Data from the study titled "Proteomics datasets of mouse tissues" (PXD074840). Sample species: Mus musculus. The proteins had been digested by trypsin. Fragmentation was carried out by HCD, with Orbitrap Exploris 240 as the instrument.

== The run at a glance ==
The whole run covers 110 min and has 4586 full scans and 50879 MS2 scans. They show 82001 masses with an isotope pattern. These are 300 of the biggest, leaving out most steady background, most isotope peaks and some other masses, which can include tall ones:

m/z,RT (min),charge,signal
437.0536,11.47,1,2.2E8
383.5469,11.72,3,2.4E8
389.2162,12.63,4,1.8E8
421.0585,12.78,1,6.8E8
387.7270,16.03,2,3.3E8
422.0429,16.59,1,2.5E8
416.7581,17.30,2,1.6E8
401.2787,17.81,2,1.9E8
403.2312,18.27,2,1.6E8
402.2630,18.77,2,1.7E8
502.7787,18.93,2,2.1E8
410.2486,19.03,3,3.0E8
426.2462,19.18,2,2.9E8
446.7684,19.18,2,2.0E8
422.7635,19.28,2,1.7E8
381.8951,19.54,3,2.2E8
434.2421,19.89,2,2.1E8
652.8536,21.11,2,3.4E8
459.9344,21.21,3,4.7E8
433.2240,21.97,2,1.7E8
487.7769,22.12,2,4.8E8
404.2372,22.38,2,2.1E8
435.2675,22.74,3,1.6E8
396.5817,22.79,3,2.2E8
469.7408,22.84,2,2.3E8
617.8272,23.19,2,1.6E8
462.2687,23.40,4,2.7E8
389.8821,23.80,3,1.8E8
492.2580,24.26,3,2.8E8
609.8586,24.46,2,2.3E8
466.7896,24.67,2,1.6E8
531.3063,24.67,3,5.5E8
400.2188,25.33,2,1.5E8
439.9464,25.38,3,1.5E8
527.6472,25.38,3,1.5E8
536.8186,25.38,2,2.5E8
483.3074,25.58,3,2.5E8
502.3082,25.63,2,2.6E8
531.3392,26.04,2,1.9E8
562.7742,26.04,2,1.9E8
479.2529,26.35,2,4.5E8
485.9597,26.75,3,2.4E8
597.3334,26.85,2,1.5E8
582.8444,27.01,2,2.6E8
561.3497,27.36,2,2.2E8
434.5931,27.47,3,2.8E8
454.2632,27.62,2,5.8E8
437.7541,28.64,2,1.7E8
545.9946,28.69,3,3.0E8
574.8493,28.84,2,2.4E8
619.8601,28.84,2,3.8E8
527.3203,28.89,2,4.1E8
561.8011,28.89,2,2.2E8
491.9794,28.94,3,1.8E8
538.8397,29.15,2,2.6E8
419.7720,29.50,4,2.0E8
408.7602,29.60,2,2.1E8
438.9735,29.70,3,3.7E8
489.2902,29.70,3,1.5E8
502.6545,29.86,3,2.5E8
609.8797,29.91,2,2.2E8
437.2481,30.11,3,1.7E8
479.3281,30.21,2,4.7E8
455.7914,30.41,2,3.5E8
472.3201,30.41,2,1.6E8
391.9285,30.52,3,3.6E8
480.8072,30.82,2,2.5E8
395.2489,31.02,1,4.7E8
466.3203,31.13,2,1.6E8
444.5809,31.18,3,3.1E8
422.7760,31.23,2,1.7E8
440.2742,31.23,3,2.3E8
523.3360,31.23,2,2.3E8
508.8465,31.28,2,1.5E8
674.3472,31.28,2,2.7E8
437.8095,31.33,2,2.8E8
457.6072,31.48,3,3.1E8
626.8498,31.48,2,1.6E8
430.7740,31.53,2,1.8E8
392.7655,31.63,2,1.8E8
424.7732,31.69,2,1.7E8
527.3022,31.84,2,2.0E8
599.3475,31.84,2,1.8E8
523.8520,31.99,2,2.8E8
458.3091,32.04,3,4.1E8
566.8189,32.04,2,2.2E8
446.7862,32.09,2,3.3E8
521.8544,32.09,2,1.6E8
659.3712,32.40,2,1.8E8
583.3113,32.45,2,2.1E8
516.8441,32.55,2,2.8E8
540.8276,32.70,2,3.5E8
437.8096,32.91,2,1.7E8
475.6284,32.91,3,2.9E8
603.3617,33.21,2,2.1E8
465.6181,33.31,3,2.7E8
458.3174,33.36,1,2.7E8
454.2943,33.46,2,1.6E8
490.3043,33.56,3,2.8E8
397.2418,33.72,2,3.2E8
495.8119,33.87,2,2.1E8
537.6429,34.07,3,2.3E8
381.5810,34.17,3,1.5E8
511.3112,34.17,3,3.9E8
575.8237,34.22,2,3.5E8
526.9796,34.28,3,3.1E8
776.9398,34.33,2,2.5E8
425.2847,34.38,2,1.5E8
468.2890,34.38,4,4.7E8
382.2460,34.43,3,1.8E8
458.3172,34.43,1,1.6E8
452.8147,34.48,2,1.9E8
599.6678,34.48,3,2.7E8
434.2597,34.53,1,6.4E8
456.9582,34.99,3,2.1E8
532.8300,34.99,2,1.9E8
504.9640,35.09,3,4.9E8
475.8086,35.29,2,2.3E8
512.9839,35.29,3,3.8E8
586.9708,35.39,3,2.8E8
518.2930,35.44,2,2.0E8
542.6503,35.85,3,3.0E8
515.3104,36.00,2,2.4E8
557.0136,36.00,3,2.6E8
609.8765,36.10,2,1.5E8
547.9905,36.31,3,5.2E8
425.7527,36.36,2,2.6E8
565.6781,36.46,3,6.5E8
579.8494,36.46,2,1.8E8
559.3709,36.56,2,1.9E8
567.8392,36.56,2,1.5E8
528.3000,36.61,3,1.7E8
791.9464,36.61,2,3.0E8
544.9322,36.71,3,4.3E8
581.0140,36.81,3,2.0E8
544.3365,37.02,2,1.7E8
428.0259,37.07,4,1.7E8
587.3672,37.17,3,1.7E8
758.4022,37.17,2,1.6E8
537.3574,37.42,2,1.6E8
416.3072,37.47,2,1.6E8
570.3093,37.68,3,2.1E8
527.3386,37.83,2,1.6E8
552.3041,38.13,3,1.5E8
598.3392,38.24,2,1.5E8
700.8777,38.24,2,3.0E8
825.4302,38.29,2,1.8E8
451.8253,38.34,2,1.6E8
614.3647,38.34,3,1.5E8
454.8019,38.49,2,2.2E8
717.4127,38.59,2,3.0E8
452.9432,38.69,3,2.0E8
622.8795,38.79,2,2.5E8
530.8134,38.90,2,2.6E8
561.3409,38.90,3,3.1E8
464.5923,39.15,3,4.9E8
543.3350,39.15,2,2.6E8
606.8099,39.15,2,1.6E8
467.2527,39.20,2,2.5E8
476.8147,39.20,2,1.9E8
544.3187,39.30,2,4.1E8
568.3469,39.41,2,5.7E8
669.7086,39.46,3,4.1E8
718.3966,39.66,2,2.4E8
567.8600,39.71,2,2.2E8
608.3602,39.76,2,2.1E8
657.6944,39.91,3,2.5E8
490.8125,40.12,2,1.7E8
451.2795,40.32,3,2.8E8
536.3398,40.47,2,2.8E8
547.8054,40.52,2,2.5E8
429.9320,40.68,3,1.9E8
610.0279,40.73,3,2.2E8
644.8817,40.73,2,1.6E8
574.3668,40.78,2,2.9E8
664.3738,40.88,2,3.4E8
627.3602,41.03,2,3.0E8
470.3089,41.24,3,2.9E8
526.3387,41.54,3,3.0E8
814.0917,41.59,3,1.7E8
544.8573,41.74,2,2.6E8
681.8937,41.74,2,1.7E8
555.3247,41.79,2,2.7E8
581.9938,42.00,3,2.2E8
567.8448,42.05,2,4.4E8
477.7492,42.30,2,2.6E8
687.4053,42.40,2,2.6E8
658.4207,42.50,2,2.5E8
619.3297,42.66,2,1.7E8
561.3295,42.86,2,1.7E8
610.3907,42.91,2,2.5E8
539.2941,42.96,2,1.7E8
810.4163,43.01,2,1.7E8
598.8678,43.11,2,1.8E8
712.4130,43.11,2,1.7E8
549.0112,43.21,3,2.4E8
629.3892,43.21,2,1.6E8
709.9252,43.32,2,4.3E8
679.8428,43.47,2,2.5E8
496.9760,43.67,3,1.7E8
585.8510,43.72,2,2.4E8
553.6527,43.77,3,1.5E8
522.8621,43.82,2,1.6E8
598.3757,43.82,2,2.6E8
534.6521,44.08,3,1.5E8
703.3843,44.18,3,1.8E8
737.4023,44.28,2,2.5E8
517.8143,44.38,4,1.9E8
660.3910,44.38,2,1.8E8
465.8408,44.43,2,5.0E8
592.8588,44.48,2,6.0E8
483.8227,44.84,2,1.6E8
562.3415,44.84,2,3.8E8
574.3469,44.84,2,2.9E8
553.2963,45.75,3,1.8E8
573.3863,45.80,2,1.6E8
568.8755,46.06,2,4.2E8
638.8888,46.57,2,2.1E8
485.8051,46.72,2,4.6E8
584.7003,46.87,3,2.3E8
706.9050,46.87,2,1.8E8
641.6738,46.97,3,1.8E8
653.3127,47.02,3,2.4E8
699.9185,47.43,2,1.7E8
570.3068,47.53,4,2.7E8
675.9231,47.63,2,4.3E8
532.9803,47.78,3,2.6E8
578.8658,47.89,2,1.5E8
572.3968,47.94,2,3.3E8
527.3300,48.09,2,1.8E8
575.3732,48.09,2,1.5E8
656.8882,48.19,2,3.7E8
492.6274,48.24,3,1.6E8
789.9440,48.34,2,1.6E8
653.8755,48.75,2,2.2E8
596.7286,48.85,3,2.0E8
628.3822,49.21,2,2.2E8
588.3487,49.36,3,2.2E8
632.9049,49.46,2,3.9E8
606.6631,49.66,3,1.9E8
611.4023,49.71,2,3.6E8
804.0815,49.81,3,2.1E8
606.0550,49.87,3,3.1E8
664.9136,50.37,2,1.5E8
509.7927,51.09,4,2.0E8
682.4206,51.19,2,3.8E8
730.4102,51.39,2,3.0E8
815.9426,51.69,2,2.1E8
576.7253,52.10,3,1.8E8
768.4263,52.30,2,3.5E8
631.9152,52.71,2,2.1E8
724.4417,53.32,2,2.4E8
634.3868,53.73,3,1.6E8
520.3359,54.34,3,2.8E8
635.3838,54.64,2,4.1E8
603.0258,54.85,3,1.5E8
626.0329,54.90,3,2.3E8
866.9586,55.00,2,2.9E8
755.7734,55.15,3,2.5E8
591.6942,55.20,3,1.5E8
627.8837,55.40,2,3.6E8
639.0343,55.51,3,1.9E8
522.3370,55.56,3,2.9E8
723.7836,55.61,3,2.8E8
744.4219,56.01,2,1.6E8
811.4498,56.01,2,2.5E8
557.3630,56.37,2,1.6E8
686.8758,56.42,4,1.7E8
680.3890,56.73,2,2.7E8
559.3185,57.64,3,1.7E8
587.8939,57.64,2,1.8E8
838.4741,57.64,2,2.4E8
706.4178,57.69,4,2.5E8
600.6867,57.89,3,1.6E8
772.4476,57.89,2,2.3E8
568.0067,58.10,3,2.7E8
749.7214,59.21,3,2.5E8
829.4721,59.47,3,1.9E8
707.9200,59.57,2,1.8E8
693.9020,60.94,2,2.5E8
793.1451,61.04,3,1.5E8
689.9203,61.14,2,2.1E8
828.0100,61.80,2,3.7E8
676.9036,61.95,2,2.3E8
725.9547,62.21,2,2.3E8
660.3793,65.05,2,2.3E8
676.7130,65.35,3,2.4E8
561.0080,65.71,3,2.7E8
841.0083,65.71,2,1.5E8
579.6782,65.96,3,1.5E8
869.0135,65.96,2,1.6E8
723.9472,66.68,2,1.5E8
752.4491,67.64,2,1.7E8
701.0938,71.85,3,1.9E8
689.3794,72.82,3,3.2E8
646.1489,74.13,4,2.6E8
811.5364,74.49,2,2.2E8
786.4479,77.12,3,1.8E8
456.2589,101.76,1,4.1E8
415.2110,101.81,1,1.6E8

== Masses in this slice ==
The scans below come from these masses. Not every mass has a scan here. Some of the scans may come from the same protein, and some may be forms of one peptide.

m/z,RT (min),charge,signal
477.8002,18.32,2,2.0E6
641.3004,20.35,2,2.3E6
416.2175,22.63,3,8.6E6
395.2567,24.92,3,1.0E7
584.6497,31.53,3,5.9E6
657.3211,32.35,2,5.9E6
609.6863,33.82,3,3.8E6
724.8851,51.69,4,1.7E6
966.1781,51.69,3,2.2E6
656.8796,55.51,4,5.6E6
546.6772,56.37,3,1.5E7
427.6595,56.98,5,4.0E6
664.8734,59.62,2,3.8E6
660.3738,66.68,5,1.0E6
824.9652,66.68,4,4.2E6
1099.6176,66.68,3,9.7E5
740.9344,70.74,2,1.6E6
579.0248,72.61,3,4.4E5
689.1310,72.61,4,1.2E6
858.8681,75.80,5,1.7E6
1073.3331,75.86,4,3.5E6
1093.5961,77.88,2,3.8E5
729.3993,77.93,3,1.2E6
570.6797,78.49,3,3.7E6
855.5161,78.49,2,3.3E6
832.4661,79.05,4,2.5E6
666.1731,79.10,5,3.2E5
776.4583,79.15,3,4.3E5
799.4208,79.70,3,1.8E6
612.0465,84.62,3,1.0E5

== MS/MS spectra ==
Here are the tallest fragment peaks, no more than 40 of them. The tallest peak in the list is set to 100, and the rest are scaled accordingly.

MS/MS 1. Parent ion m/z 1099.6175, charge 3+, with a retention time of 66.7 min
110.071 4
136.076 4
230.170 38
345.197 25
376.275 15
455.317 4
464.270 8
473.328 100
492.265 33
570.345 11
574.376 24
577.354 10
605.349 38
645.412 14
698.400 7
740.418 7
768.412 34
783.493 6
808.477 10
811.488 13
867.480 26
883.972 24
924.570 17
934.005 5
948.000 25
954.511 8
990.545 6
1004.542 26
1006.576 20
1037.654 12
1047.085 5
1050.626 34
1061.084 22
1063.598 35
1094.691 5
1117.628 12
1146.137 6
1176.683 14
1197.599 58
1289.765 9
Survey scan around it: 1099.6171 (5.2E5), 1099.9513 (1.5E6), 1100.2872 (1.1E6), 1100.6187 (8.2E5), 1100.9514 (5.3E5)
Proposed peptides:
1. [TMT6plex]-DFIYVSQDPK[TMT6plex]DQLLLGPTYATPK[TMT6plex] 0.99
From: Trifunctional enzyme subunit beta, mitochondrial (Hadhb, Q99JY0)
Annotation: 136.076 immonium Y | 230.170 whole tag | 345.197 b1 | 376.275 y1 | 455.317 y2-H2O | 464.270 a2 | 473.328 y2 | 492.265 b2 | 570.345 int(DPK[TMT6plex]) | 574.376 y3 | 577.354 a3 | 605.349 b3 | 645.412 y4 | 698.400 int(QDPK[TMT6plex]) | 740.418 a4 | 768.412 b4 | 808.477 y5 | 811.488 int(PK[TMT6plex]DQL) | 867.480 b5 | 883.972 b11++ | 924.570 int(PK[TMT6plex]DQLL) | 948.000 b12++ | 954.511 b6 | 1004.542 b13++ | 1006.576 y7 | 1050.626 y15++ | 1061.084 b14++ | 1063.598 y8 | 1117.628 b15++ | 1146.137 b16++ | 1176.683 y9 | 1197.599 b8 | 1289.765 y10

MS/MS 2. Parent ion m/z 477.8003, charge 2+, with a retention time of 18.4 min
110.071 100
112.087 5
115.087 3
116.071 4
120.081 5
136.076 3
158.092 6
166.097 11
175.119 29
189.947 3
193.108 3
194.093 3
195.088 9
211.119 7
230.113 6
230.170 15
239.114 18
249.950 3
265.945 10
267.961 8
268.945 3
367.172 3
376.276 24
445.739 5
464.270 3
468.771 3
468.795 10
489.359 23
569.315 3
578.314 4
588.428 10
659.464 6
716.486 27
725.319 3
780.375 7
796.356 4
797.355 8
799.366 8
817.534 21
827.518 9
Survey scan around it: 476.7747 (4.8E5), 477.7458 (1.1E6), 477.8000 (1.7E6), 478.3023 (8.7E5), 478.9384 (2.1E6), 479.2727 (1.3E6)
Proposed peptides:
1. HTGAVLK[TMT6plex] 0.99
From: Dolichyl-diphosphooligosaccharide--protein glycosyltransferase subunit 1 (Rpn1, Q91YQ5)
Annotation: 110.071 immonium H | 211.119 a2 | 230.113 int(TGA) | 230.170 whole tag | 239.114 b2 | 367.172 b4 | 376.276 y1 | 468.795 p-H2O++ | 489.359 y2 | 588.428 y3 | 659.464 y4 | 716.486 y5 | 817.534 y6

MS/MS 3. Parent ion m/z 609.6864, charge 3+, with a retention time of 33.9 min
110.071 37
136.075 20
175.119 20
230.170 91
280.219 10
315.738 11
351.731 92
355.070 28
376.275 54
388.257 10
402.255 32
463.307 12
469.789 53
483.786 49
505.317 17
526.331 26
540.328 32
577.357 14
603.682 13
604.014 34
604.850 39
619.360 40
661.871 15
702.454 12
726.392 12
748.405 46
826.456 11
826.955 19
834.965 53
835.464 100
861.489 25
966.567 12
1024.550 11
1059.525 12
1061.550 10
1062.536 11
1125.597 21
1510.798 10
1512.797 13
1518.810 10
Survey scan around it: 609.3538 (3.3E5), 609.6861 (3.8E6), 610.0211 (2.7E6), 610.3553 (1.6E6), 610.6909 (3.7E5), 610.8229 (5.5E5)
Proposed peptides:
1. [TMT6plex]-K[TMT6plex]DTYLENEK[TMT6plex] 0.99
From: Dolichyl-diphosphooligosaccharide--protein glycosyltransferase subunit 1 (Rpn1, Q91YQ5)
Annotation: 136.075 immonium Y | 230.170 whole tag | 351.731 b2++ | 376.275 y1 | 402.255 b3++ | 483.786 b4++ | 505.317 y2 | 540.328 b5++ | 603.682 p-H2O+++ | 604.014 p-NH3+++ | 604.850 b6++ | 619.360 y3 | 661.871 b7++ | 702.454 b2 | 726.392 b8++ | 748.405 y4 | 861.489 y5 | 966.567 b4 | 1024.550 y6 | 1125.597 y7

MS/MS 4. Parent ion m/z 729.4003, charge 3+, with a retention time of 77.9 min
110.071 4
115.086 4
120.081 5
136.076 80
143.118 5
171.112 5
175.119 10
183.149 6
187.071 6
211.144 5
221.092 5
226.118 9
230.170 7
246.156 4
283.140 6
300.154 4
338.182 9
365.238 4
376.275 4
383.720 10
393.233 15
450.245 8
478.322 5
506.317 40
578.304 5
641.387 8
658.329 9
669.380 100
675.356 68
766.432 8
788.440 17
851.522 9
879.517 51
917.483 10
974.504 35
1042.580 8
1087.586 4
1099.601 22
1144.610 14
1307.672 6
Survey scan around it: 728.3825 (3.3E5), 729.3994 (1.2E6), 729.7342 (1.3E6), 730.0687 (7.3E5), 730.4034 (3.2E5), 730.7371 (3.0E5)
Proposed peptides:
1. [TMT6plex]-YLYPLYGLGELPQGFAR 0.99
From: Rab GDP dissociation inhibitor beta (Gdi2, Q61598) (or a close relative)
Annotation: 120.081 immonium F | 136.076 immonium Y | 143.118 int(GL-CO) | 171.112 int(GL) | 175.119 y1 | 183.149 int(PL-CO) | 187.071 int(GE) | 211.144 int(PL) | 221.092 int(YG) | 226.118 int(PQ) | 230.170 whole tag | 246.156 y2 | 283.140 int(PQG) | 300.154 int(LGE) | 338.182 y6++ | 365.238 a1 | 393.233 b1 | 450.245 y4 | 478.322 a2 | 506.317 b2 | 578.304 y5 | 641.387 a3 | 658.329 y6-NH3 | 669.380 b3 | 675.356 y6 | 766.432 b4 | 788.440 y7 | 851.522 a5 | 879.517 b5 | 917.483 y8 | 974.504 y9 | 1042.580 b6 | 1087.586 y10 | 1099.601 b7 | 1144.610 y11 | 1307.672 y12

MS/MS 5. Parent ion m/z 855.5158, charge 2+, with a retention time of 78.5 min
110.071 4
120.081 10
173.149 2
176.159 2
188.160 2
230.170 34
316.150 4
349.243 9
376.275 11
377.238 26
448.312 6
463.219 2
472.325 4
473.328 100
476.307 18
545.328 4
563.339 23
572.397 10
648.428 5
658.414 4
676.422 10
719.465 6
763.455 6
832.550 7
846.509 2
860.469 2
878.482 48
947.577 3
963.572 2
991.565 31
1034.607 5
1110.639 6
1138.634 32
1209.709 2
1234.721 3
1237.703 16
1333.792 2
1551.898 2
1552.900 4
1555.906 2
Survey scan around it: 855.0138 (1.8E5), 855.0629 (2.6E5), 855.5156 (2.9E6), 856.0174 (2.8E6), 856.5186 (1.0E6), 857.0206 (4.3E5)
Proposed peptides:
1. [TMT6plex]-FVSISDLFVPK[TMT6plex] 0.99
From: Rab GDP dissociation inhibitor beta (Gdi2, Q61598)
Annotation: 120.081 immonium F | 230.170 whole tag | 316.150 int(ISD) | 349.243 a1 | 376.275 y1 | 377.238 b1 | 448.312 a2 | 463.219 int(SDLF) | 473.328 y2 | 476.307 b2 | 545.328 b3-H2O | 563.339 b3 | 572.397 y3 | 648.428 a4 | 658.414 b4-H2O | 676.422 b4 | 719.465 y4 | 763.455 b5 | 832.550 y5 | 846.509 p-H2O++ | 860.469 b6-H2O | 878.482 b6 | 947.577 y6 | 963.572 a7 | 991.565 b7 | 1034.607 y7 | 1110.639 a8 | 1138.634 b8 | 1209.709 a9 | 1234.721 y9 | 1237.703 b9 | 1333.792 y10

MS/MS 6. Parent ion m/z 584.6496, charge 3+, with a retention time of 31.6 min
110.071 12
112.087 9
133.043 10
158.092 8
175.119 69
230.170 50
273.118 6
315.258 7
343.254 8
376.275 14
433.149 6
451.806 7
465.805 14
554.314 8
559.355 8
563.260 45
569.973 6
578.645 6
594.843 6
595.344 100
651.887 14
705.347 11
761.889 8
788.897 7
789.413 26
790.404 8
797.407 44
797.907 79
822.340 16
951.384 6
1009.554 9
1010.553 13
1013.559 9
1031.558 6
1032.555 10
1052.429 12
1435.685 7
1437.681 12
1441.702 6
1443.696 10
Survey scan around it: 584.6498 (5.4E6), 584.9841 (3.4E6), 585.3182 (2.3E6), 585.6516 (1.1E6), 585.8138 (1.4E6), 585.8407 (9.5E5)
Proposed peptides:
1. [TMT6plex]-LK[TMT6plex]TEGSDLC[Carbamidomethyl]DR 0.99
From: Dolichyl-diphosphooligosaccharide--protein glycosyltransferase subunit 1 (Rpn1, Q91YQ5)
Annotation: 112.087 immonium R-NH3 | 133.043 immonium C(cam) | 158.092 y1-NH3 | 175.119 y1 | 230.170 whole tag | 273.118 y2-NH3 | 315.258 a1 | 343.254 b1 | 433.149 y3-NH3 | 465.805 b4++ | 563.260 y4 | 578.645 p-H2O+++ | 595.344 b7++ | 651.887 b8++ | 705.347 y10++ | 789.413 b10++ | 822.340 y7 | 951.384 y8 | 1052.429 y9

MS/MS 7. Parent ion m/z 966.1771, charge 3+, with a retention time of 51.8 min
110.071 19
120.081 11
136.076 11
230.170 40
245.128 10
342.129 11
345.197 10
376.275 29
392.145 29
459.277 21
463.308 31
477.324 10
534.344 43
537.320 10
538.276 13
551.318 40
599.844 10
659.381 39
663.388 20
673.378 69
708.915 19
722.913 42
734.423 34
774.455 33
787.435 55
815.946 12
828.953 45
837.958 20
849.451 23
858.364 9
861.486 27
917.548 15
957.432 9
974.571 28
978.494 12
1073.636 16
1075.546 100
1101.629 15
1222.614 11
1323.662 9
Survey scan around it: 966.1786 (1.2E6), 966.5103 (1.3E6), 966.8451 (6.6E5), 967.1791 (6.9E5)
Proposed peptides:
1. [TMT6plex]-DK[TMT6plex]NTPSPFVETFPEDAEASK[TMT6plex] 0.99
From: Glutamate--cysteine ligase catalytic subunit (Gclc, P97494)
Annotation: 120.081 immonium F | 230.170 whole tag | 245.128 int(PF) | 342.129 int(PED) | 345.197 b1 | 376.275 y1 | 459.277 b4++ | 463.308 y2 | 534.344 y3 | 538.276 y8++ | 551.318 b6++ | 599.844 b7++ | 663.388 y4 | 673.378 b8++ | 722.913 b9++ | 734.423 y5 | 787.435 b10++ | 828.953 b11-H2O++ | 837.958 b11++ | 849.451 y6 | 917.548 b4 | 978.494 y7 | 1073.636 a6 | 1075.546 y8 | 1101.629 b6 | 1222.614 y9 | 1323.662 y10

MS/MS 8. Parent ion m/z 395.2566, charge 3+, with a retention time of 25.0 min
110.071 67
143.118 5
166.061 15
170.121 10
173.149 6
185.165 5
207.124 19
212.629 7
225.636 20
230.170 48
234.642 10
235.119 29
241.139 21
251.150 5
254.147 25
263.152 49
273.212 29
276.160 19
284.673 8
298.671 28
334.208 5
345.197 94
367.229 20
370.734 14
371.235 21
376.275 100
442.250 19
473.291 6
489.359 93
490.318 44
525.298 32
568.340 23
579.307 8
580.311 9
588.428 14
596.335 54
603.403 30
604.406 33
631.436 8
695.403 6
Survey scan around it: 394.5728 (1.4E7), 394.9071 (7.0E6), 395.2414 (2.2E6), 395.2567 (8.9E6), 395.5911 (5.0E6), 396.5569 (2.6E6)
Compared with scan 2, this peptide measures about 229.16 Da heavier. Shared peaks include scan 2's y1, y2 and y3. Shifted by that mass: scan 2's b4 to 596.335.
Proposed peptides:
1. [TMT6plex]-HTGAVLK[TMT6plex] 0.99
From: Dolichyl-diphosphooligosaccharide--protein glycosyltransferase subunit 1 (Rpn1, Q91YQ5)
Annotation: 110.071 immonium H | 225.636 b2-H2O++ | 230.170 whole tag | 234.642 b2++ | 254.147 b3-H2O++ | 263.152 b3++ | 298.671 b4++ | 367.229 b1 | 376.275 y1 | 489.359 y2 | 525.298 b3 | 568.340 a4 | 588.428 y3 | 596.335 b4 | 695.403 b5

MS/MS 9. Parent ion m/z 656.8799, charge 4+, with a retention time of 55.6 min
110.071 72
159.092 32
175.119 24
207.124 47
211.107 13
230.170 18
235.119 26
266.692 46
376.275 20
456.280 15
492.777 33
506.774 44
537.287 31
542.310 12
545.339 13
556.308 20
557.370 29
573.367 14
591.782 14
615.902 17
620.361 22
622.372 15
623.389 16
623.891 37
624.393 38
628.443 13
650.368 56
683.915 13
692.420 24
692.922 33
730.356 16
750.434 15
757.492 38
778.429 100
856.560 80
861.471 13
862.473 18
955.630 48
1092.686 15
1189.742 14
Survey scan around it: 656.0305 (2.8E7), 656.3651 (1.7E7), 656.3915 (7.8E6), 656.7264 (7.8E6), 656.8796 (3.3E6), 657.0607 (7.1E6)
Proposed peptides:
1. [TMT6plex]-AQDEGHLSDIVPFK[TMT6plex]VPGK[TMT6plex] 0.60
From: Trifunctional enzyme subunit beta, mitochondrial (Hadhb, Q99JY0), if the peptide is right
Annotation: 110.071 immonium H | 230.170 whole tag | 376.275 y1 | 591.782 b9++ | 615.902 y7++ | 730.356 b5
Likely co-fragmented peptide: [TMT6plex]-YSGLQPHVVVLVATVR (3+), giving 175.119 y1 | 537.287 b3 | 545.339 y5 | 650.368 b4 | 757.492 y7 | 778.429 b5 | 856.560 y8 | 955.630 y9 | 1092.686 y10 | 1189.742 y11

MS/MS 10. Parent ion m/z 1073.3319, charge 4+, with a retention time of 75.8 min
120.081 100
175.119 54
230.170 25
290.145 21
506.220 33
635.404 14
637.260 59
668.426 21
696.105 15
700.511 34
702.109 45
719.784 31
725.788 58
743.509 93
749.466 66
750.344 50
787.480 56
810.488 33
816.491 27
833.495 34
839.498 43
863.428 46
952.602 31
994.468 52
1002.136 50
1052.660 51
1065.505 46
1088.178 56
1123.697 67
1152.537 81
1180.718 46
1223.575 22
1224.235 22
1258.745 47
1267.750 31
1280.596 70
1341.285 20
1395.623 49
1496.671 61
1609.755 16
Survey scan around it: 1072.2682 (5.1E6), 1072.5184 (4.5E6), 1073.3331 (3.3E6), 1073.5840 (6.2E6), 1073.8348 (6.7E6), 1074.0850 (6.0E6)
Proposed peptides:
1. [TMT6plex]-LK[TMT6plex]PAFIK[TMT6plex]PYGTVTAANSSFLTDGASAMLIMSEDR 0.99
From: Trifunctional enzyme subunit beta, mitochondrial (Hadhb, Q99JY0)
Annotation: 120.081 immonium F | 175.119 y1 | 230.170 whole tag | 290.145 y2 | 506.220 y4 | 635.404 b11+++ | 637.260 y5 | 668.426 b12+++ | 700.511 b2 | 702.109 b13+++ | 725.788 b14+++ | 743.509 b7++ | 749.466 b15+++ | 750.344 y6 | 787.480 b16+++ | 816.491 b17+++ | 863.428 y7 | 952.602 b11++ | 994.468 y8 | 1002.136 b12++ | 1052.660 b13++ | 1065.505 y9 | 1088.178 b14++ | 1123.697 b15++ | 1152.537 y10 | 1180.718 b16++ | 1223.575 y11 | 1224.235 b17++ | 1258.745 b18-H2O++ | 1267.750 b18++ | 1280.596 y12 | 1341.285 b19++ | 1395.623 y13 | 1496.671 y14 | 1609.755 y15

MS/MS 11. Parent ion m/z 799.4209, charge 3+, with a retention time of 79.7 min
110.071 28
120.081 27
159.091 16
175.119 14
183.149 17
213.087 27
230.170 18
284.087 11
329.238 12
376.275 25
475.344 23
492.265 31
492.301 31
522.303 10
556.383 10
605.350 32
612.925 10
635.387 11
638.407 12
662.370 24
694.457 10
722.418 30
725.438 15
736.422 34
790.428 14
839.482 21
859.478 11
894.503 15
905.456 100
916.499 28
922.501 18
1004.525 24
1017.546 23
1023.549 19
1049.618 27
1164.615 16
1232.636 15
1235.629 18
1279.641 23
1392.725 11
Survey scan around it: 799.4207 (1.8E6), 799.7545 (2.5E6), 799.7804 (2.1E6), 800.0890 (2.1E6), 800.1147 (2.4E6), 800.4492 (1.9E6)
Proposed peptides:
1. [TMT6plex]-FDLGQDVIDFTGHSLALYR 0.99
From: Rab GDP dissociation inhibitor beta (Gdi2, Q61598)
Annotation: 110.071 immonium H | 120.081 immonium F | 175.119 y1 | 230.170 whole tag | 492.265 b2 | 522.303 y4 | 605.350 b3 | 635.387 y5 | 662.370 b4 | 722.418 y6 | 790.428 b5 | 859.478 y7 | 905.456 b6 | 916.499 y8 | 1004.525 b7 | 1017.546 y9 | 1164.615 y10 | 1232.636 b9 | 1279.641 y11 | 1392.725 y12
Likely co-fragmented peptide: [TMT6plex]-VYPFWTPDIPLNSYVK[TMT6plex] (3+), giving 376.275 y1 | 475.344 y2 | 492.301 b2 | 638.407 y3 | 725.438 y4 | 736.422 b4 | 839.482 y5 | 922.501 b5 | 1023.549 b6 | 1049.618 y7 | 1235.629 b8

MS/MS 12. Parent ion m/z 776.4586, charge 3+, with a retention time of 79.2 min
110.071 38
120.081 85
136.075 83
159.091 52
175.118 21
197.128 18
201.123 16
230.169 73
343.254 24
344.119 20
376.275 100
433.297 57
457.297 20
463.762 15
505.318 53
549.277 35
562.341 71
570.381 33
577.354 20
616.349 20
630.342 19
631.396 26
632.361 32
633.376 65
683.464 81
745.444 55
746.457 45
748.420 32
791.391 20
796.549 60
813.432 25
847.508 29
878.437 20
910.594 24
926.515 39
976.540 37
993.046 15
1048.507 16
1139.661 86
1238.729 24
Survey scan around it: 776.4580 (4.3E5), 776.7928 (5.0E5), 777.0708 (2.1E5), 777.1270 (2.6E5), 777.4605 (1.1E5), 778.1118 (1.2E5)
Proposed peptides:
1. [TMT6plex]-VQLLLNGGDVLETLQEK[TMT6plex] 0.99
From: Glutamate--cysteine ligase catalytic subunit (Gclc, P97494)
Annotation: 230.169 whole tag | 344.119 int(NGGD) | 376.275 y1 | 457.297 b2 | 505.318 y2 | 570.381 b3 | 616.349 y3-NH3 | 633.376 y3 | 683.464 b4 | 746.457 y4 | 796.549 b5 | 847.508 y5 | 910.594 b6 | 1139.661 b9 | 1238.729 b10

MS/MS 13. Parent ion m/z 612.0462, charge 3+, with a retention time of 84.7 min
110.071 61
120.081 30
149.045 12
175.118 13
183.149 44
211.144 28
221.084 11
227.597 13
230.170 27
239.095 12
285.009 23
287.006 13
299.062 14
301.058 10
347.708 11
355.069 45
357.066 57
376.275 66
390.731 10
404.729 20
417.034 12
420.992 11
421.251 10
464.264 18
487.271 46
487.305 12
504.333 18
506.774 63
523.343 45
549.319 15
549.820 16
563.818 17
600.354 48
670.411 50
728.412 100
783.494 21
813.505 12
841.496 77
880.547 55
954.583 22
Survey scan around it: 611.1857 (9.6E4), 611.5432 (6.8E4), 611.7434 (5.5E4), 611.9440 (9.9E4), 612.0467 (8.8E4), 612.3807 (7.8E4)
Proposed peptides:
1. [TMT6plex]-EQLQLLPLFFK[TMT6plex] 0.99
From: Proteasome activator complex subunit 4 (Psme4, Q5SSW2)
Annotation: 120.081 immonium F | 183.149 int(LP-CO) | 211.144 int(LP) | 230.170 whole tag | 376.275 y1 | 487.271 b2 | 523.343 y2 | 600.354 b3 | 670.411 y3 | 728.412 b4 | 783.494 y4 | 813.505 a5 | 841.496 b5 | 880.547 y5 | 954.583 b6

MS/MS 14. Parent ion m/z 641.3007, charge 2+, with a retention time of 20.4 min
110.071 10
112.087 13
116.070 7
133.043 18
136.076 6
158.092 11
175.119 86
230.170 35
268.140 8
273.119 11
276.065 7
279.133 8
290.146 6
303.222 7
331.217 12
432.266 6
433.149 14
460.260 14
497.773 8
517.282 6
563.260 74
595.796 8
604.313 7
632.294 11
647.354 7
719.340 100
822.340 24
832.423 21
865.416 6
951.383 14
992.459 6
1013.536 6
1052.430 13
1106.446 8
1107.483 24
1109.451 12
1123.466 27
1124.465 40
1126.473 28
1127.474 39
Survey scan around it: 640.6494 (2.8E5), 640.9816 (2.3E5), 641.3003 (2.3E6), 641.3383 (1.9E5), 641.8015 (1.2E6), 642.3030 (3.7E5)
Relative to scan 6, this peptide measures about 470.34 Da lighter. Shared peaks include scan 6's y1, y4, y7 and y8.
Proposed peptides:
1. [TMT6plex]-TEGSDLC[Carbamidomethyl]DR 0.99
From: Dolichyl-diphosphooligosaccharide--protein glycosyltransferase subunit 1 (Rpn1, Q91YQ5)
Annotation: 112.087 immonium R-NH3 | 133.043 immonium C(cam) | 158.092 y1-NH3 | 175.119 y1 | 230.170 whole tag | 273.119 y2-NH3 | 276.065 int(C[Carbamidomethyl]D) | 290.146 y2 | 303.222 a1 | 331.217 b1 | 432.266 a2 | 433.149 y3-NH3 | 460.260 b2 | 517.282 b3 | 563.260 y4 | 604.313 b4 | 632.294 p-H2O++ | 719.340 b5 | 822.340 y7 | 832.423 b6 | 951.383 y8 | 992.459 b7 | 1107.483 b8

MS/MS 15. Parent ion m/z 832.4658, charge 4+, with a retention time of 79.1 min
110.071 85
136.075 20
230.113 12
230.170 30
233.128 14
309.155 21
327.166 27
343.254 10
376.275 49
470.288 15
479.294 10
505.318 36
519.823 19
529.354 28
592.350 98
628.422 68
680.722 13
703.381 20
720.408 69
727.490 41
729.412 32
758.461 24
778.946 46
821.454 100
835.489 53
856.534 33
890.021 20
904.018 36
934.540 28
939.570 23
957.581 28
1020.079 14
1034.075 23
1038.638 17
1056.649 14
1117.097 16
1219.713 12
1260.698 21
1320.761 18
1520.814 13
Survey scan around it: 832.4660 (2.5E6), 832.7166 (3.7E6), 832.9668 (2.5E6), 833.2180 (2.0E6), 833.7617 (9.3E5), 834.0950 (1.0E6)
Proposed peptides:
1. [TMT6plex]-ISVVVETVYTHVLHPYPTQITQSEK[TMT6plex] 0.99
From: Dolichyl-diphosphooligosaccharide--protein glycosyltransferase subunit 1 (Rpn1, Q91YQ5)
Annotation: 110.071 immonium H | 136.075 immonium Y | 230.113 int(TQ) | 230.170 whole tag | 309.155 int(PTQ-H2O) | 327.166 int(PTQ) | 343.254 b1 | 376.275 y1 | 505.318 y2 | 529.354 b3 | 592.350 y3 | 628.422 b4 | 703.381 y16+++ | 720.408 y4 | 727.490 b5 | 729.412 b11++ | 778.946 b12++ | 821.454 y5 | 835.489 b13++ | 856.534 b6 | 904.018 b14++ | 934.540 y6 | 939.570 b7-H2O | 957.581 b7 | 1034.075 b16++ | 1038.638 b8-H2O | 1056.649 b8 | 1219.713 b9 | 1260.698 y9 | 1320.761 b10 | 1520.814 y11

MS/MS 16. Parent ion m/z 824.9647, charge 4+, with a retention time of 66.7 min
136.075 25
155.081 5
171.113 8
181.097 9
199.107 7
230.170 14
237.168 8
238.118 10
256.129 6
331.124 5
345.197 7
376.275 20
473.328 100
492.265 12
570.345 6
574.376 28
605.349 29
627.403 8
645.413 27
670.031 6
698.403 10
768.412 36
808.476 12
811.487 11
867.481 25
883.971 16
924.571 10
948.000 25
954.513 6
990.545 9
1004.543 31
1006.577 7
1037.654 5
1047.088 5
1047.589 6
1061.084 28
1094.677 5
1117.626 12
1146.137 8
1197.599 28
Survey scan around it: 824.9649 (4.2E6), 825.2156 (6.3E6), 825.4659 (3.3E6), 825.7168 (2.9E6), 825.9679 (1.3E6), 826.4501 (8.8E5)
Same neutral mass as scan 1, at another charge and at about the same time. Shared peaks include scan 1's b15++, b16++, y1, y2, y3, y4, y5 and y7.
Proposed peptides:
1. [TMT6plex]-DFIYVSQDPK[TMT6plex]DQLLLGPTYATPK[TMT6plex] 0.99
From: Trifunctional enzyme subunit beta, mitochondrial (Hadhb, Q99JY0)
Annotation: 136.075 immonium Y | 155.081 int(GP) | 171.113 int(LG) | 181.097 int(PT-H2O) | 199.107 int(PT) | 230.170 whole tag | 237.168 y2++ | 238.118 int(GPT-H2O) | 256.129 int(GPT) | 331.124 int(SQD) | 345.197 b1 | 376.275 y1 | 473.328 y2 | 492.265 b2 | 570.345 int(DPK[TMT6plex]) | 574.376 y3 | 605.349 b3 | 627.403 y4-H2O | 645.413 y4 | 698.403 int(QDPK[TMT6plex]) | 768.412 b4 | 808.476 y5 | 811.487 int(PK[TMT6plex]DQL) | 867.481 b5 | 883.971 b11++ | 924.571 int(PK[TMT6plex]DQLL) | 948.000 b12++ | 954.513 b6 | 1004.543 b13++ | 1006.577 y7 | 1061.084 b14++ | 1117.626 b15++ | 1146.137 b16++ | 1197.599 b8

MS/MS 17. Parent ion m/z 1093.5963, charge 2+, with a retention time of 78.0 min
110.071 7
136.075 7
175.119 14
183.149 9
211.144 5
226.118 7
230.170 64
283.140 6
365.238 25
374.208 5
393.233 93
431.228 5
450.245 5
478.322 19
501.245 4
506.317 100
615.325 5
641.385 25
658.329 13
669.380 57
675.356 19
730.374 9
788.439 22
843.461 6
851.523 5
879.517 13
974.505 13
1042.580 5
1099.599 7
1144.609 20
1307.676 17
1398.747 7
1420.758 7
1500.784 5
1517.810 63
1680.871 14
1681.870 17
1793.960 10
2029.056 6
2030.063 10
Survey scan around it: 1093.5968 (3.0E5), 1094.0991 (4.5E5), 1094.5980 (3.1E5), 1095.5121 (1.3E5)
The same neutral mass as scan 4, in a different charge state and at about the same time. Shared peaks include that scan's b7, y1, y4, y6, y7, y9, y11 and y12.
Proposed peptides:
1. [TMT6plex]-YLYPLYGLGELPQGFAR 0.99
From: Rab GDP dissociation inhibitor beta (Gdi2, Q61598) (or a close relative)
Annotation: 136.075 immonium Y | 175.119 y1 | 183.149 int(PL-CO) | 211.144 int(PL) | 226.118 int(PQ) | 230.170 whole tag | 283.140 int(PQG) | 365.238 a1 | 374.208 int(LYP) | 393.233 b1 | 431.228 int(PLYG) | 450.245 y4 | 478.322 a2 | 501.245 int(PQGFA) | 506.317 b2 | 641.385 a3 | 658.329 y6-NH3 | 669.380 b3 | 675.356 y6 | 788.439 y7 | 851.523 a5 | 879.517 b5 | 974.505 y9 | 1042.580 b6 | 1099.599 b7 | 1144.609 y11 | 1307.676 y12 | 1398.747 b10 | 1420.758 y13 | 1500.784 y14-NH3 | 1517.810 y14 | 1680.871 y15 | 1681.870 y15 iso1 | 1793.960 b14

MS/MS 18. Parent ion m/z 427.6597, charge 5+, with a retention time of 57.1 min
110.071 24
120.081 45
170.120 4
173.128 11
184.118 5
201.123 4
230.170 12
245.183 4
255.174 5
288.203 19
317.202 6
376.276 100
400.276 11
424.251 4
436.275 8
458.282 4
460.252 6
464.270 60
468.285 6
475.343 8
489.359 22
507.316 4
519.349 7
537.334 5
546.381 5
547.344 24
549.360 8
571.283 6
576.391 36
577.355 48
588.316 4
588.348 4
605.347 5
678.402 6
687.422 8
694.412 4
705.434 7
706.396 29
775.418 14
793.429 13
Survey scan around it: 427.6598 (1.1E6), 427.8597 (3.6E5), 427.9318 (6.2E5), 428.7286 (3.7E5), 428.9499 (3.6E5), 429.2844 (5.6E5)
Proposed peptides:
1. [TMT6plex]-HGILQFLHIYHAVK[TMT6plex] 0.99
From: Glutamate--cysteine ligase catalytic subunit (Gclc, P97494)
Annotation: 110.071 immonium H | 120.081 immonium F | 184.118 b1++ | 230.170 whole tag | 376.276 y1 | 424.251 b2 | 475.343 y2 | 537.334 b3 | 546.381 y3 | 588.348 b8++

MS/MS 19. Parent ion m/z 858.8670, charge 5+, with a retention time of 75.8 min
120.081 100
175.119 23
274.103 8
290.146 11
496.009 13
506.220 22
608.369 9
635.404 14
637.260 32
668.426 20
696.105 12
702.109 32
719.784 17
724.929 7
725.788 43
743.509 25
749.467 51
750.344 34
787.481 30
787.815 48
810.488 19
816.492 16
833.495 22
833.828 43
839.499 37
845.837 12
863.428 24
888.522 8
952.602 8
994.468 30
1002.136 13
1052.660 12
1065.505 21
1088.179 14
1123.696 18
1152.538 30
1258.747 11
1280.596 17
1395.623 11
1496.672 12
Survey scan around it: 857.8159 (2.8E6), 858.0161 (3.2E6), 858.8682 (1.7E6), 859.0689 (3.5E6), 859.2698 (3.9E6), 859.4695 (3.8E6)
Same neutral mass as scan 10, in a different charge state and at about the same time. The peaks in common include that scan's y6, y7, y8, y9, y10, y12, y13 and y14.
Proposed peptides:
1. [TMT6plex]-LK[TMT6plex]PAFIK[TMT6plex]PYGTVTAANSSFLTDGASAMLIMSEDR 0.99
From: Trifunctional enzyme subunit beta, mitochondrial (Hadhb, Q99JY0)
Annotation: 120.081 immonium F | 175.119 y1 | 274.103 int(TDG) | 290.146 y2 | 496.009 b7+++ | 506.220 y4 | 635.404 b11+++ | 637.260 y5 | 668.426 b12+++ | 702.109 b13+++ | 725.788 b14+++ | 743.509 b7++ | 749.467 b15+++ | 750.344 y6 | 787.481 b16+++ | 787.815 b16+++ iso1 | 816.492 b17+++ | 863.428 y7 | 952.602 b11++ | 994.468 y8 | 1002.136 b12++ | 1052.660 b13++ | 1065.505 y9 | 1088.179 b14++ | 1123.696 b15++ | 1152.538 y10 | 1258.747 b18-H2O++ | 1280.596 y12 | 1395.623 y13 | 1496.672 y14

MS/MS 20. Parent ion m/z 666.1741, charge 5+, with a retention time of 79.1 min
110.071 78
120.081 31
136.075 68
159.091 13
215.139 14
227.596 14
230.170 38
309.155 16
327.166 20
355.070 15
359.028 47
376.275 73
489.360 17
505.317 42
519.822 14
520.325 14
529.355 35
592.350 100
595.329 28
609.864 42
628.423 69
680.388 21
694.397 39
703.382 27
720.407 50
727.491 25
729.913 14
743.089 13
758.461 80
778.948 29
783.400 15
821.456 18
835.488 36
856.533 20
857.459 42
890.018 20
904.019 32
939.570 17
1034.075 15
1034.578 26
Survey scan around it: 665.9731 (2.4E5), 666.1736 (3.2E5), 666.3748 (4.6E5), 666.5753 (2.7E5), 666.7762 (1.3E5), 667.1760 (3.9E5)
Same neutral mass as scan 15, in a different charge state and at about the same time. The peaks in common include that scan's b14++, b16++, y1, y2, y3, y4, y5 and y16+++.
Proposed peptides:
1. [TMT6plex]-ISVVVETVYTHVLHPYPTQITQSEK[TMT6plex] 0.99
From: Dolichyl-diphosphooligosaccharide--protein glycosyltransferase subunit 1 (Rpn1, Q91YQ5)
Annotation: 110.071 immonium H | 136.075 immonium Y | 215.139 int(IT) | 230.170 whole tag | 309.155 int(PTQ-H2O) | 327.166 int(PTQ) | 376.275 y1 | 505.317 y2 | 529.355 b3 | 592.350 y3 | 628.423 b4 | 703.382 y16+++ | 720.407 y4 | 727.491 b5 | 778.948 b12++ | 821.456 y5 | 835.488 b13++ | 856.533 b6 | 904.019 b14++ | 939.570 b7-H2O | 1034.075 b16++ | 1034.578 b16++ iso1

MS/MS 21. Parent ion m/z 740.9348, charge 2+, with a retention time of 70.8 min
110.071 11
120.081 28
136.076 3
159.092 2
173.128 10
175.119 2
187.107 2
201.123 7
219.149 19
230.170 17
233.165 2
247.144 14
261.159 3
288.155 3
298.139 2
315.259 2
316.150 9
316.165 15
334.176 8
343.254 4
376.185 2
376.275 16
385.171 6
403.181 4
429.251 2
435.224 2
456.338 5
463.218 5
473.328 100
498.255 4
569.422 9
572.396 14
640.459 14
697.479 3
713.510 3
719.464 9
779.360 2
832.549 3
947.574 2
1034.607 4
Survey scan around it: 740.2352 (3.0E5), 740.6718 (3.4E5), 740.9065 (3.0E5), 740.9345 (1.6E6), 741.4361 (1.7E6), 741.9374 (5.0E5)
Compared with scan 5, the neutral mass is about 229.16 Da lighter. The peaks in common include that scan's y1, y2, y3, y4, y5, y6 and y7. Moved by the same mass: that scan's b2 to 247.144, b3 to 334.176.
Proposed peptides:
1. FVSISDLFVPK[TMT6plex] 0.99
From: Rab GDP dissociation inhibitor beta (Gdi2, Q61598)
Annotation: 120.081 immonium F | 173.128 int(SI-CO) | 187.107 int(VS) | 201.123 int(SI) | 219.149 a2 | 230.170 whole tag | 233.165 int(LF-CO) | 247.144 b2 | 261.159 int(LF) | 288.155 int(SIS) | 298.139 int(ISD-H2O) | 316.150 int(ISD) | 316.165 b3-H2O | 334.176 b3 | 376.185 int(DLF) | 376.275 y1 | 403.181 int(SISD) | 429.251 b4-H2O | 463.218 int(SDLF) | 473.328 y2 | 572.396 y3 | 719.464 y4 | 832.549 y5 | 947.574 y6 | 1034.607 y7

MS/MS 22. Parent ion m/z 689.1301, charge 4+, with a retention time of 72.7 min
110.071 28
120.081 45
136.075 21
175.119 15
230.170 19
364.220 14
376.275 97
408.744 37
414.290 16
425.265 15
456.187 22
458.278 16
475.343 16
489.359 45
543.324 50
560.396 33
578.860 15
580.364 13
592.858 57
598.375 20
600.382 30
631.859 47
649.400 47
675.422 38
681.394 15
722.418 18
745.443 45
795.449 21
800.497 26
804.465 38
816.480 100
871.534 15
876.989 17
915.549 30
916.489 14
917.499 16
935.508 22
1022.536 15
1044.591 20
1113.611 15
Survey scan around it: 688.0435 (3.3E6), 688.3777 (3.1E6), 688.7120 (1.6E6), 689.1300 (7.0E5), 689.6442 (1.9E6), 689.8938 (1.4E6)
Proposed peptides:
1. [TMT6plex]-K[TMT6plex]FDLGQDVIDFTGHSLALYR 0.90
From: Rab GDP dissociation inhibitor beta (Gdi2, Q61598)
Annotation: 110.071 immonium H | 120.081 immonium F | 136.075 immonium Y | 175.119 y1 | 230.170 whole tag | 425.265 b3++ | 631.859 b7++ | 681.394 b8++ | 722.418 y6 | 795.449 b10++
Likely co-fragmented peptide: [TMT6plex]-IAPSFAVESMEDALK[TMT6plex] (3+), giving 376.275 y1 | 414.290 b2 | 489.359 y2 | 560.396 y3 | 598.375 b4 | 675.422 y4 | 745.443 b5 | 804.465 y5 | 816.480 b6 | 915.549 b7 | 935.508 y6 | 1022.536 y7 | 1044.591 b8

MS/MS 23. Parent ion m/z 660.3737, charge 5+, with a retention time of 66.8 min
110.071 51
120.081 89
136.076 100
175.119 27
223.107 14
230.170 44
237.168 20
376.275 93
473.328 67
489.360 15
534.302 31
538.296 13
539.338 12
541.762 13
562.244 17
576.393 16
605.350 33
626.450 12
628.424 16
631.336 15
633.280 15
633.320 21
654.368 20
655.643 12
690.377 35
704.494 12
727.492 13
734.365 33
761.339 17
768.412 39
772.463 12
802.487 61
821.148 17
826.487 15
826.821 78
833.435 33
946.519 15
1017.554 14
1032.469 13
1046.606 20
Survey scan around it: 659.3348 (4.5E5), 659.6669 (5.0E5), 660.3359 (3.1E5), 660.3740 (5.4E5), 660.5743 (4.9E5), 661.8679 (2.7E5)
Proposed peptides:
1. [TMT6plex]-DFIYVSQDPK[TMT6plex]DQLLLGPTYATPK[TMT6plex] isolated at M+1 0.60
From: Trifunctional enzyme subunit beta, mitochondrial (Hadhb, Q99JY0), if the peptide is right
Annotation: 120.081 immonium F | 136.076 immonium Y | 230.170 whole tag | 237.168 y2++ | 376.275 y1 | 473.328 y2 | 605.350 b3 | 768.412 b4

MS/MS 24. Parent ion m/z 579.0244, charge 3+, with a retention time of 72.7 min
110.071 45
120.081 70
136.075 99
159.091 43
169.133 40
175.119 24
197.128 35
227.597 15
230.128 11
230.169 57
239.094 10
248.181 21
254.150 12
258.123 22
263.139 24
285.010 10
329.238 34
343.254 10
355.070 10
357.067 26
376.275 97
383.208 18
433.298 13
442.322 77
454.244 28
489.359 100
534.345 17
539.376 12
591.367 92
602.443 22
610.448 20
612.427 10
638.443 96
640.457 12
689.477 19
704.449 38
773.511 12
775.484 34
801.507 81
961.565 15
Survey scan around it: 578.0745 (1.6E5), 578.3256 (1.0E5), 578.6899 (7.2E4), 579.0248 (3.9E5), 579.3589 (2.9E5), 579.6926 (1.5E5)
Proposed peptides:
1. [TMT6plex]-VLPVYMNSLLK[TMT6plex] 0.99
From: SEC24 homolog D, COPII coat complex component (Sec24d, Q6NXL1)
Annotation: 136.075 immonium Y | 169.133 int(PV-CO) | 197.128 int(PV) | 230.169 whole tag | 263.139 int(VY) | 329.238 b1 | 376.275 y1 | 442.322 b2 | 489.359 y2 | 539.376 b3 | 602.443 y3 | 610.448 a4 | 638.443 b4 | 689.477 y4 | 773.511 a5 | 801.507 b5

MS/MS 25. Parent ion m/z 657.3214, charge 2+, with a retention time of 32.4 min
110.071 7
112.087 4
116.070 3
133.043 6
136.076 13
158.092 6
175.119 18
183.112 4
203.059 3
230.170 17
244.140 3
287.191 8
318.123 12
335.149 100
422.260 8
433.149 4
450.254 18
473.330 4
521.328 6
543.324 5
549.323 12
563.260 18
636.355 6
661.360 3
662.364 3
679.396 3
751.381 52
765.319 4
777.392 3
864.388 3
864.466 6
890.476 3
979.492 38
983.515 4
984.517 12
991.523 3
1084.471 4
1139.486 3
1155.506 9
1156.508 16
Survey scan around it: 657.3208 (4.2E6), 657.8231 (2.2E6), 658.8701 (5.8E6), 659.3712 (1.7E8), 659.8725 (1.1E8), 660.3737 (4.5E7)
Proposed peptides:
1. [TMT6plex]-GYVSDIDC[Carbamidomethyl]R 0.99
From: Glutamate--cysteine ligase catalytic subunit (Gclc, P97494)
Annotation: 112.087 immonium R-NH3 | 133.043 immonium C(cam) | 136.076 immonium Y | 158.092 y1-NH3 | 175.119 y1 | 230.170 whole tag | 287.191 b1 | 318.123 y2-NH3 | 335.149 y2 | 422.260 a2 | 433.149 y3-NH3 | 450.254 b2 | 521.328 a3 | 549.323 b3 | 563.260 y4 | 636.355 b4 | 751.381 b5 | 765.319 y6 | 864.388 y7 | 864.466 b6 | 979.492 b7

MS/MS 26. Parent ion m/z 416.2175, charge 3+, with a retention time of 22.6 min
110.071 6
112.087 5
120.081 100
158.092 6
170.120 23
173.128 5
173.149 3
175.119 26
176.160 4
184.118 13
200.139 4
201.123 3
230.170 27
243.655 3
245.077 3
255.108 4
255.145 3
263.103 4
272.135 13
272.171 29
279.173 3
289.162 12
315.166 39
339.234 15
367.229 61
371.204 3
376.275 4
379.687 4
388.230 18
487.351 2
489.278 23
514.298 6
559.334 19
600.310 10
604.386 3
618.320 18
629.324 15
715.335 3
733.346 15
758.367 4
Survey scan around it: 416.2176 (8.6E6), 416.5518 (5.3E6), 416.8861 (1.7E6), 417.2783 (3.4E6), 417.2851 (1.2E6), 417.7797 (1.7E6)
Proposed peptides:
1. [TMT6plex]-HFDETVNR 0.99
From: Dolichyl-diphosphooligosaccharide--protein glycosyltransferase subunit 1 (Rpn1, Q91YQ5)
Annotation: 110.071 immonium H | 112.087 immonium R-NH3 | 120.081 immonium F | 158.092 y1-NH3 | 173.128 int(TV-CO) | 175.119 y1 | 184.118 b1++ | 201.123 int(TV) | 230.170 whole tag | 245.077 int(DE) | 263.103 int(FD) | 272.135 y2-NH3 | 289.162 y2 | 315.166 b3++ | 339.234 a1 | 367.229 b1 | 371.204 y3-NH3 | 379.687 b4++ | 388.230 y3 | 489.278 y4 | 514.298 b2 | 600.310 y5-H2O | 618.320 y5 | 629.324 b3 | 715.335 y6-H2O | 733.346 y6 | 758.367 b4

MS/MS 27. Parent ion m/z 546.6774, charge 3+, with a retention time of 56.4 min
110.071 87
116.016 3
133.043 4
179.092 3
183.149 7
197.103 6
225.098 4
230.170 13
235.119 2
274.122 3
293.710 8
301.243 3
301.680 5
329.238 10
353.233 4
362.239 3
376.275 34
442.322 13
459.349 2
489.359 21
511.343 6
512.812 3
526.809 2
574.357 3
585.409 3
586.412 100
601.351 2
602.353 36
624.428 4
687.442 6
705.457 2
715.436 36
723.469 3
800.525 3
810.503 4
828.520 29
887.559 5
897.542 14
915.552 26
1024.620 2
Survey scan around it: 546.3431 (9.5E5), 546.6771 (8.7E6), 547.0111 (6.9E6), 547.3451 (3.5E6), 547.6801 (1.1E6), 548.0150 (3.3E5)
Proposed peptides:
1. [TMT6plex]-VIC[Carbamidomethyl]ILSHPIK[TMT6plex] 0.99
From: Rab GDP dissociation inhibitor beta (Gdi2, Q61598)
Annotation: 110.071 immonium H | 133.043 immonium C(cam) | 197.103 int(SH-CO) | 225.098 int(SH) | 230.170 whole tag | 235.119 int(HP) | 274.122 int(IC[Carbamidomethyl]) | 293.710 y3++ | 301.243 a1 | 329.238 b1 | 362.239 y4++ | 376.275 y1 | 442.322 b2 | 489.359 y2 | 526.809 b7++ | 574.357 a3 | 586.412 y3 | 602.353 b3 | 687.442 a4 | 705.457 y4-H2O | 715.436 b4 | 723.469 y4 | 800.525 a5 | 810.503 y5 | 828.520 b5 | 887.559 a6 | 897.542 b6-H2O | 915.552 b6

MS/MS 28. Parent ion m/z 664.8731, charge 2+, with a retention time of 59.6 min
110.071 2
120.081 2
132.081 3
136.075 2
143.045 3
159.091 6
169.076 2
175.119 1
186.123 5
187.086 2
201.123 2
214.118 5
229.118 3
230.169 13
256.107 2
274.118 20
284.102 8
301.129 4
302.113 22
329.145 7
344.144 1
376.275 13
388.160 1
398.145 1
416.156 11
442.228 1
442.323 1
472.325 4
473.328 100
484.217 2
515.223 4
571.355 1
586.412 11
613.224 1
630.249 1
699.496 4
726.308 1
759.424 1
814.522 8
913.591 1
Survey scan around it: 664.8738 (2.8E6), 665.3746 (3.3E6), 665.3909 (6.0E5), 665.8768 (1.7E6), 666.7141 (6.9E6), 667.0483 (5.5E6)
Proposed peptides:
1. DWNVDLIPK[TMT6plex] 0.99
From: Rab GDP dissociation inhibitor beta (Gdi2, Q61598) (or a close relative)
Annotation: 159.091 immonium W | 186.123 int(NV-CO) | 201.123 int(DL-CO) | 214.118 int(NV) | 229.118 int(DL) | 230.169 whole tag | 274.118 a2 | 284.102 b2-H2O | 301.129 int(WN) | 302.113 b2 | 329.145 int(NVD) | 376.275 y1 | 388.160 a3 | 398.145 b3-H2O | 416.156 b3 | 442.228 int(NVDL) | 473.328 y2 | 515.223 b4 | 586.412 y3 | 613.224 b5-NH3 | 630.249 b5 | 699.496 y4 | 726.308 b6-NH3 | 814.522 y5 | 913.591 y6

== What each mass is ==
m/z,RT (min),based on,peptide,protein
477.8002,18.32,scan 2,HTGAVLK[TMT6plex],Rpn1
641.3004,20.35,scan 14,[TMT6plex]-TEGSDLC[Carbamidomethyl]DR,Rpn1
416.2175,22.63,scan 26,[TMT6plex]-HFDETVNR,Rpn1
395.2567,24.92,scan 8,[TMT6plex]-HTGAVLK[TMT6plex],Rpn1
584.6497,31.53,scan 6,[TMT6plex]-LK[TMT6plex]TEGSDLC[Carbamidomethyl]DR,Rpn1
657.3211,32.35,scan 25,[TMT6plex]-GYVSDIDC[Carbamidomethyl]R,Gclc
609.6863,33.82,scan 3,[TMT6plex]-K[TMT6plex]DTYLENEK[TMT6plex],Rpn1
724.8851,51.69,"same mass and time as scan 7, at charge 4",[TMT6plex]-DK[TMT6plex]NTPSPFVETFPEDAEASK[TMT6plex],Gclc
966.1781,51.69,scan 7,[TMT6plex]-DK[TMT6plex]NTPSPFVETFPEDAEASK[TMT6plex],Gclc
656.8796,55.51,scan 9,[TMT6plex]-AQDEGHLSDIVPFK[TMT6plex]VPGK[TMT6plex] (uncertain),"Hadhb, if the peptide is right"
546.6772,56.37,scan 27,[TMT6plex]-VIC[Carbamidomethyl]ILSHPIK[TMT6plex],Gdi2
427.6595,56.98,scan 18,[TMT6plex]-HGILQFLHIYHAVK[TMT6plex],Gclc
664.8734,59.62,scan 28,DWNVDLIPK[TMT6plex],Gdi2 (or a close relative)
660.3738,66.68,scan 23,[TMT6plex]-DFIYVSQDPK[TMT6plex]DQLLLGPTYATPK[TMT6plex] isolated at M+1 (uncertain),"Hadhb, if the peptide is right"
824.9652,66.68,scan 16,[TMT6plex]-DFIYVSQDPK[TMT6plex]DQLLLGPTYATPK[TMT6plex],Hadhb
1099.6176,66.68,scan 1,[TMT6plex]-DFIYVSQDPK[TMT6plex]DQLLLGPTYATPK[TMT6plex],Hadhb
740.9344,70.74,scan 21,FVSISDLFVPK[TMT6plex],Gdi2
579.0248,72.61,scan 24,[TMT6plex]-VLPVYMNSLLK[TMT6plex],Sec24d
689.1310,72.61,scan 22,[TMT6plex]-K[TMT6plex]FDLGQDVIDFTGHSLALYR,Gdi2
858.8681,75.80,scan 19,[TMT6plex]-LK[TMT6plex]PAFIK[TMT6plex]PYGTVTAANSSFLTDGASAMLIMSEDR,Hadhb
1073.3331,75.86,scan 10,[TMT6plex]-LK[TMT6plex]PAFIK[TMT6plex]PYGTVTAANSSFLTDGASAMLIMSEDR,Hadhb
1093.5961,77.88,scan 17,[TMT6plex]-YLYPLYGLGELPQGFAR,Gdi2 (or a close relative)
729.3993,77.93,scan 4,[TMT6plex]-YLYPLYGLGELPQGFAR,Gdi2 (or a close relative)
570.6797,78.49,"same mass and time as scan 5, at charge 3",[TMT6plex]-FVSISDLFVPK[TMT6plex],Gdi2
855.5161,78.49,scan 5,[TMT6plex]-FVSISDLFVPK[TMT6plex],Gdi2
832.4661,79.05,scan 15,[TMT6plex]-ISVVVETVYTHVLHPYPTQITQSEK[TMT6plex],Rpn1
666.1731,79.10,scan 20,[TMT6plex]-ISVVVETVYTHVLHPYPTQITQSEK[TMT6plex],Rpn1
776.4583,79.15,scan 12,[TMT6plex]-VQLLLNGGDVLETLQEK[TMT6plex],Gclc
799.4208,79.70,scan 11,[TMT6plex]-FDLGQDVIDFTGHSLALYR,Gdi2
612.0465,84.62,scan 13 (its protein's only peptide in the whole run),[TMT6plex]-EQLQLLPLFFK[TMT6plex],Psme4 (rests on one peptide)

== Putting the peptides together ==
- Scans 1, 10, 16 and 19: 2 peptides of Trifunctional enzyme subunit beta, mitochondrial (Hadhb, Q99JY0). These scans cover residues 293-326 and 340-362 of its 475 residues. Scans 9 and 23 may belong here too.
- Scans 2, 3, 6, 8, 14, 15, 20 and 26: 6 peptides of Dolichyl-diphosphooligosaccharide--protein glycosyltransferase subunit 1 (Rpn1, Q91YQ5). These scans cover residues 128-152, 253-259, 496-503, 538-548 and 580-588 of its 608 residues.
- Scans 4, 5, 11, 17, 21, 22, 27 and 28: 6 peptides of Rab GDP dissociation inhibitor beta (Gdi2, Q61598). These scans cover residues 71-79, 174-193, 224-240, 300-309 and 380-390 of its 445 residues. 2 of the peptides could also come from a close relative.
- Scans 7, 12, 18 and 25: 4 peptides of Glutamate--cysteine ligase catalytic subunit (Gclc, P97494). These scans cover residues 25-38, 65-81, 210-229 and 288-296 of its 637 residues.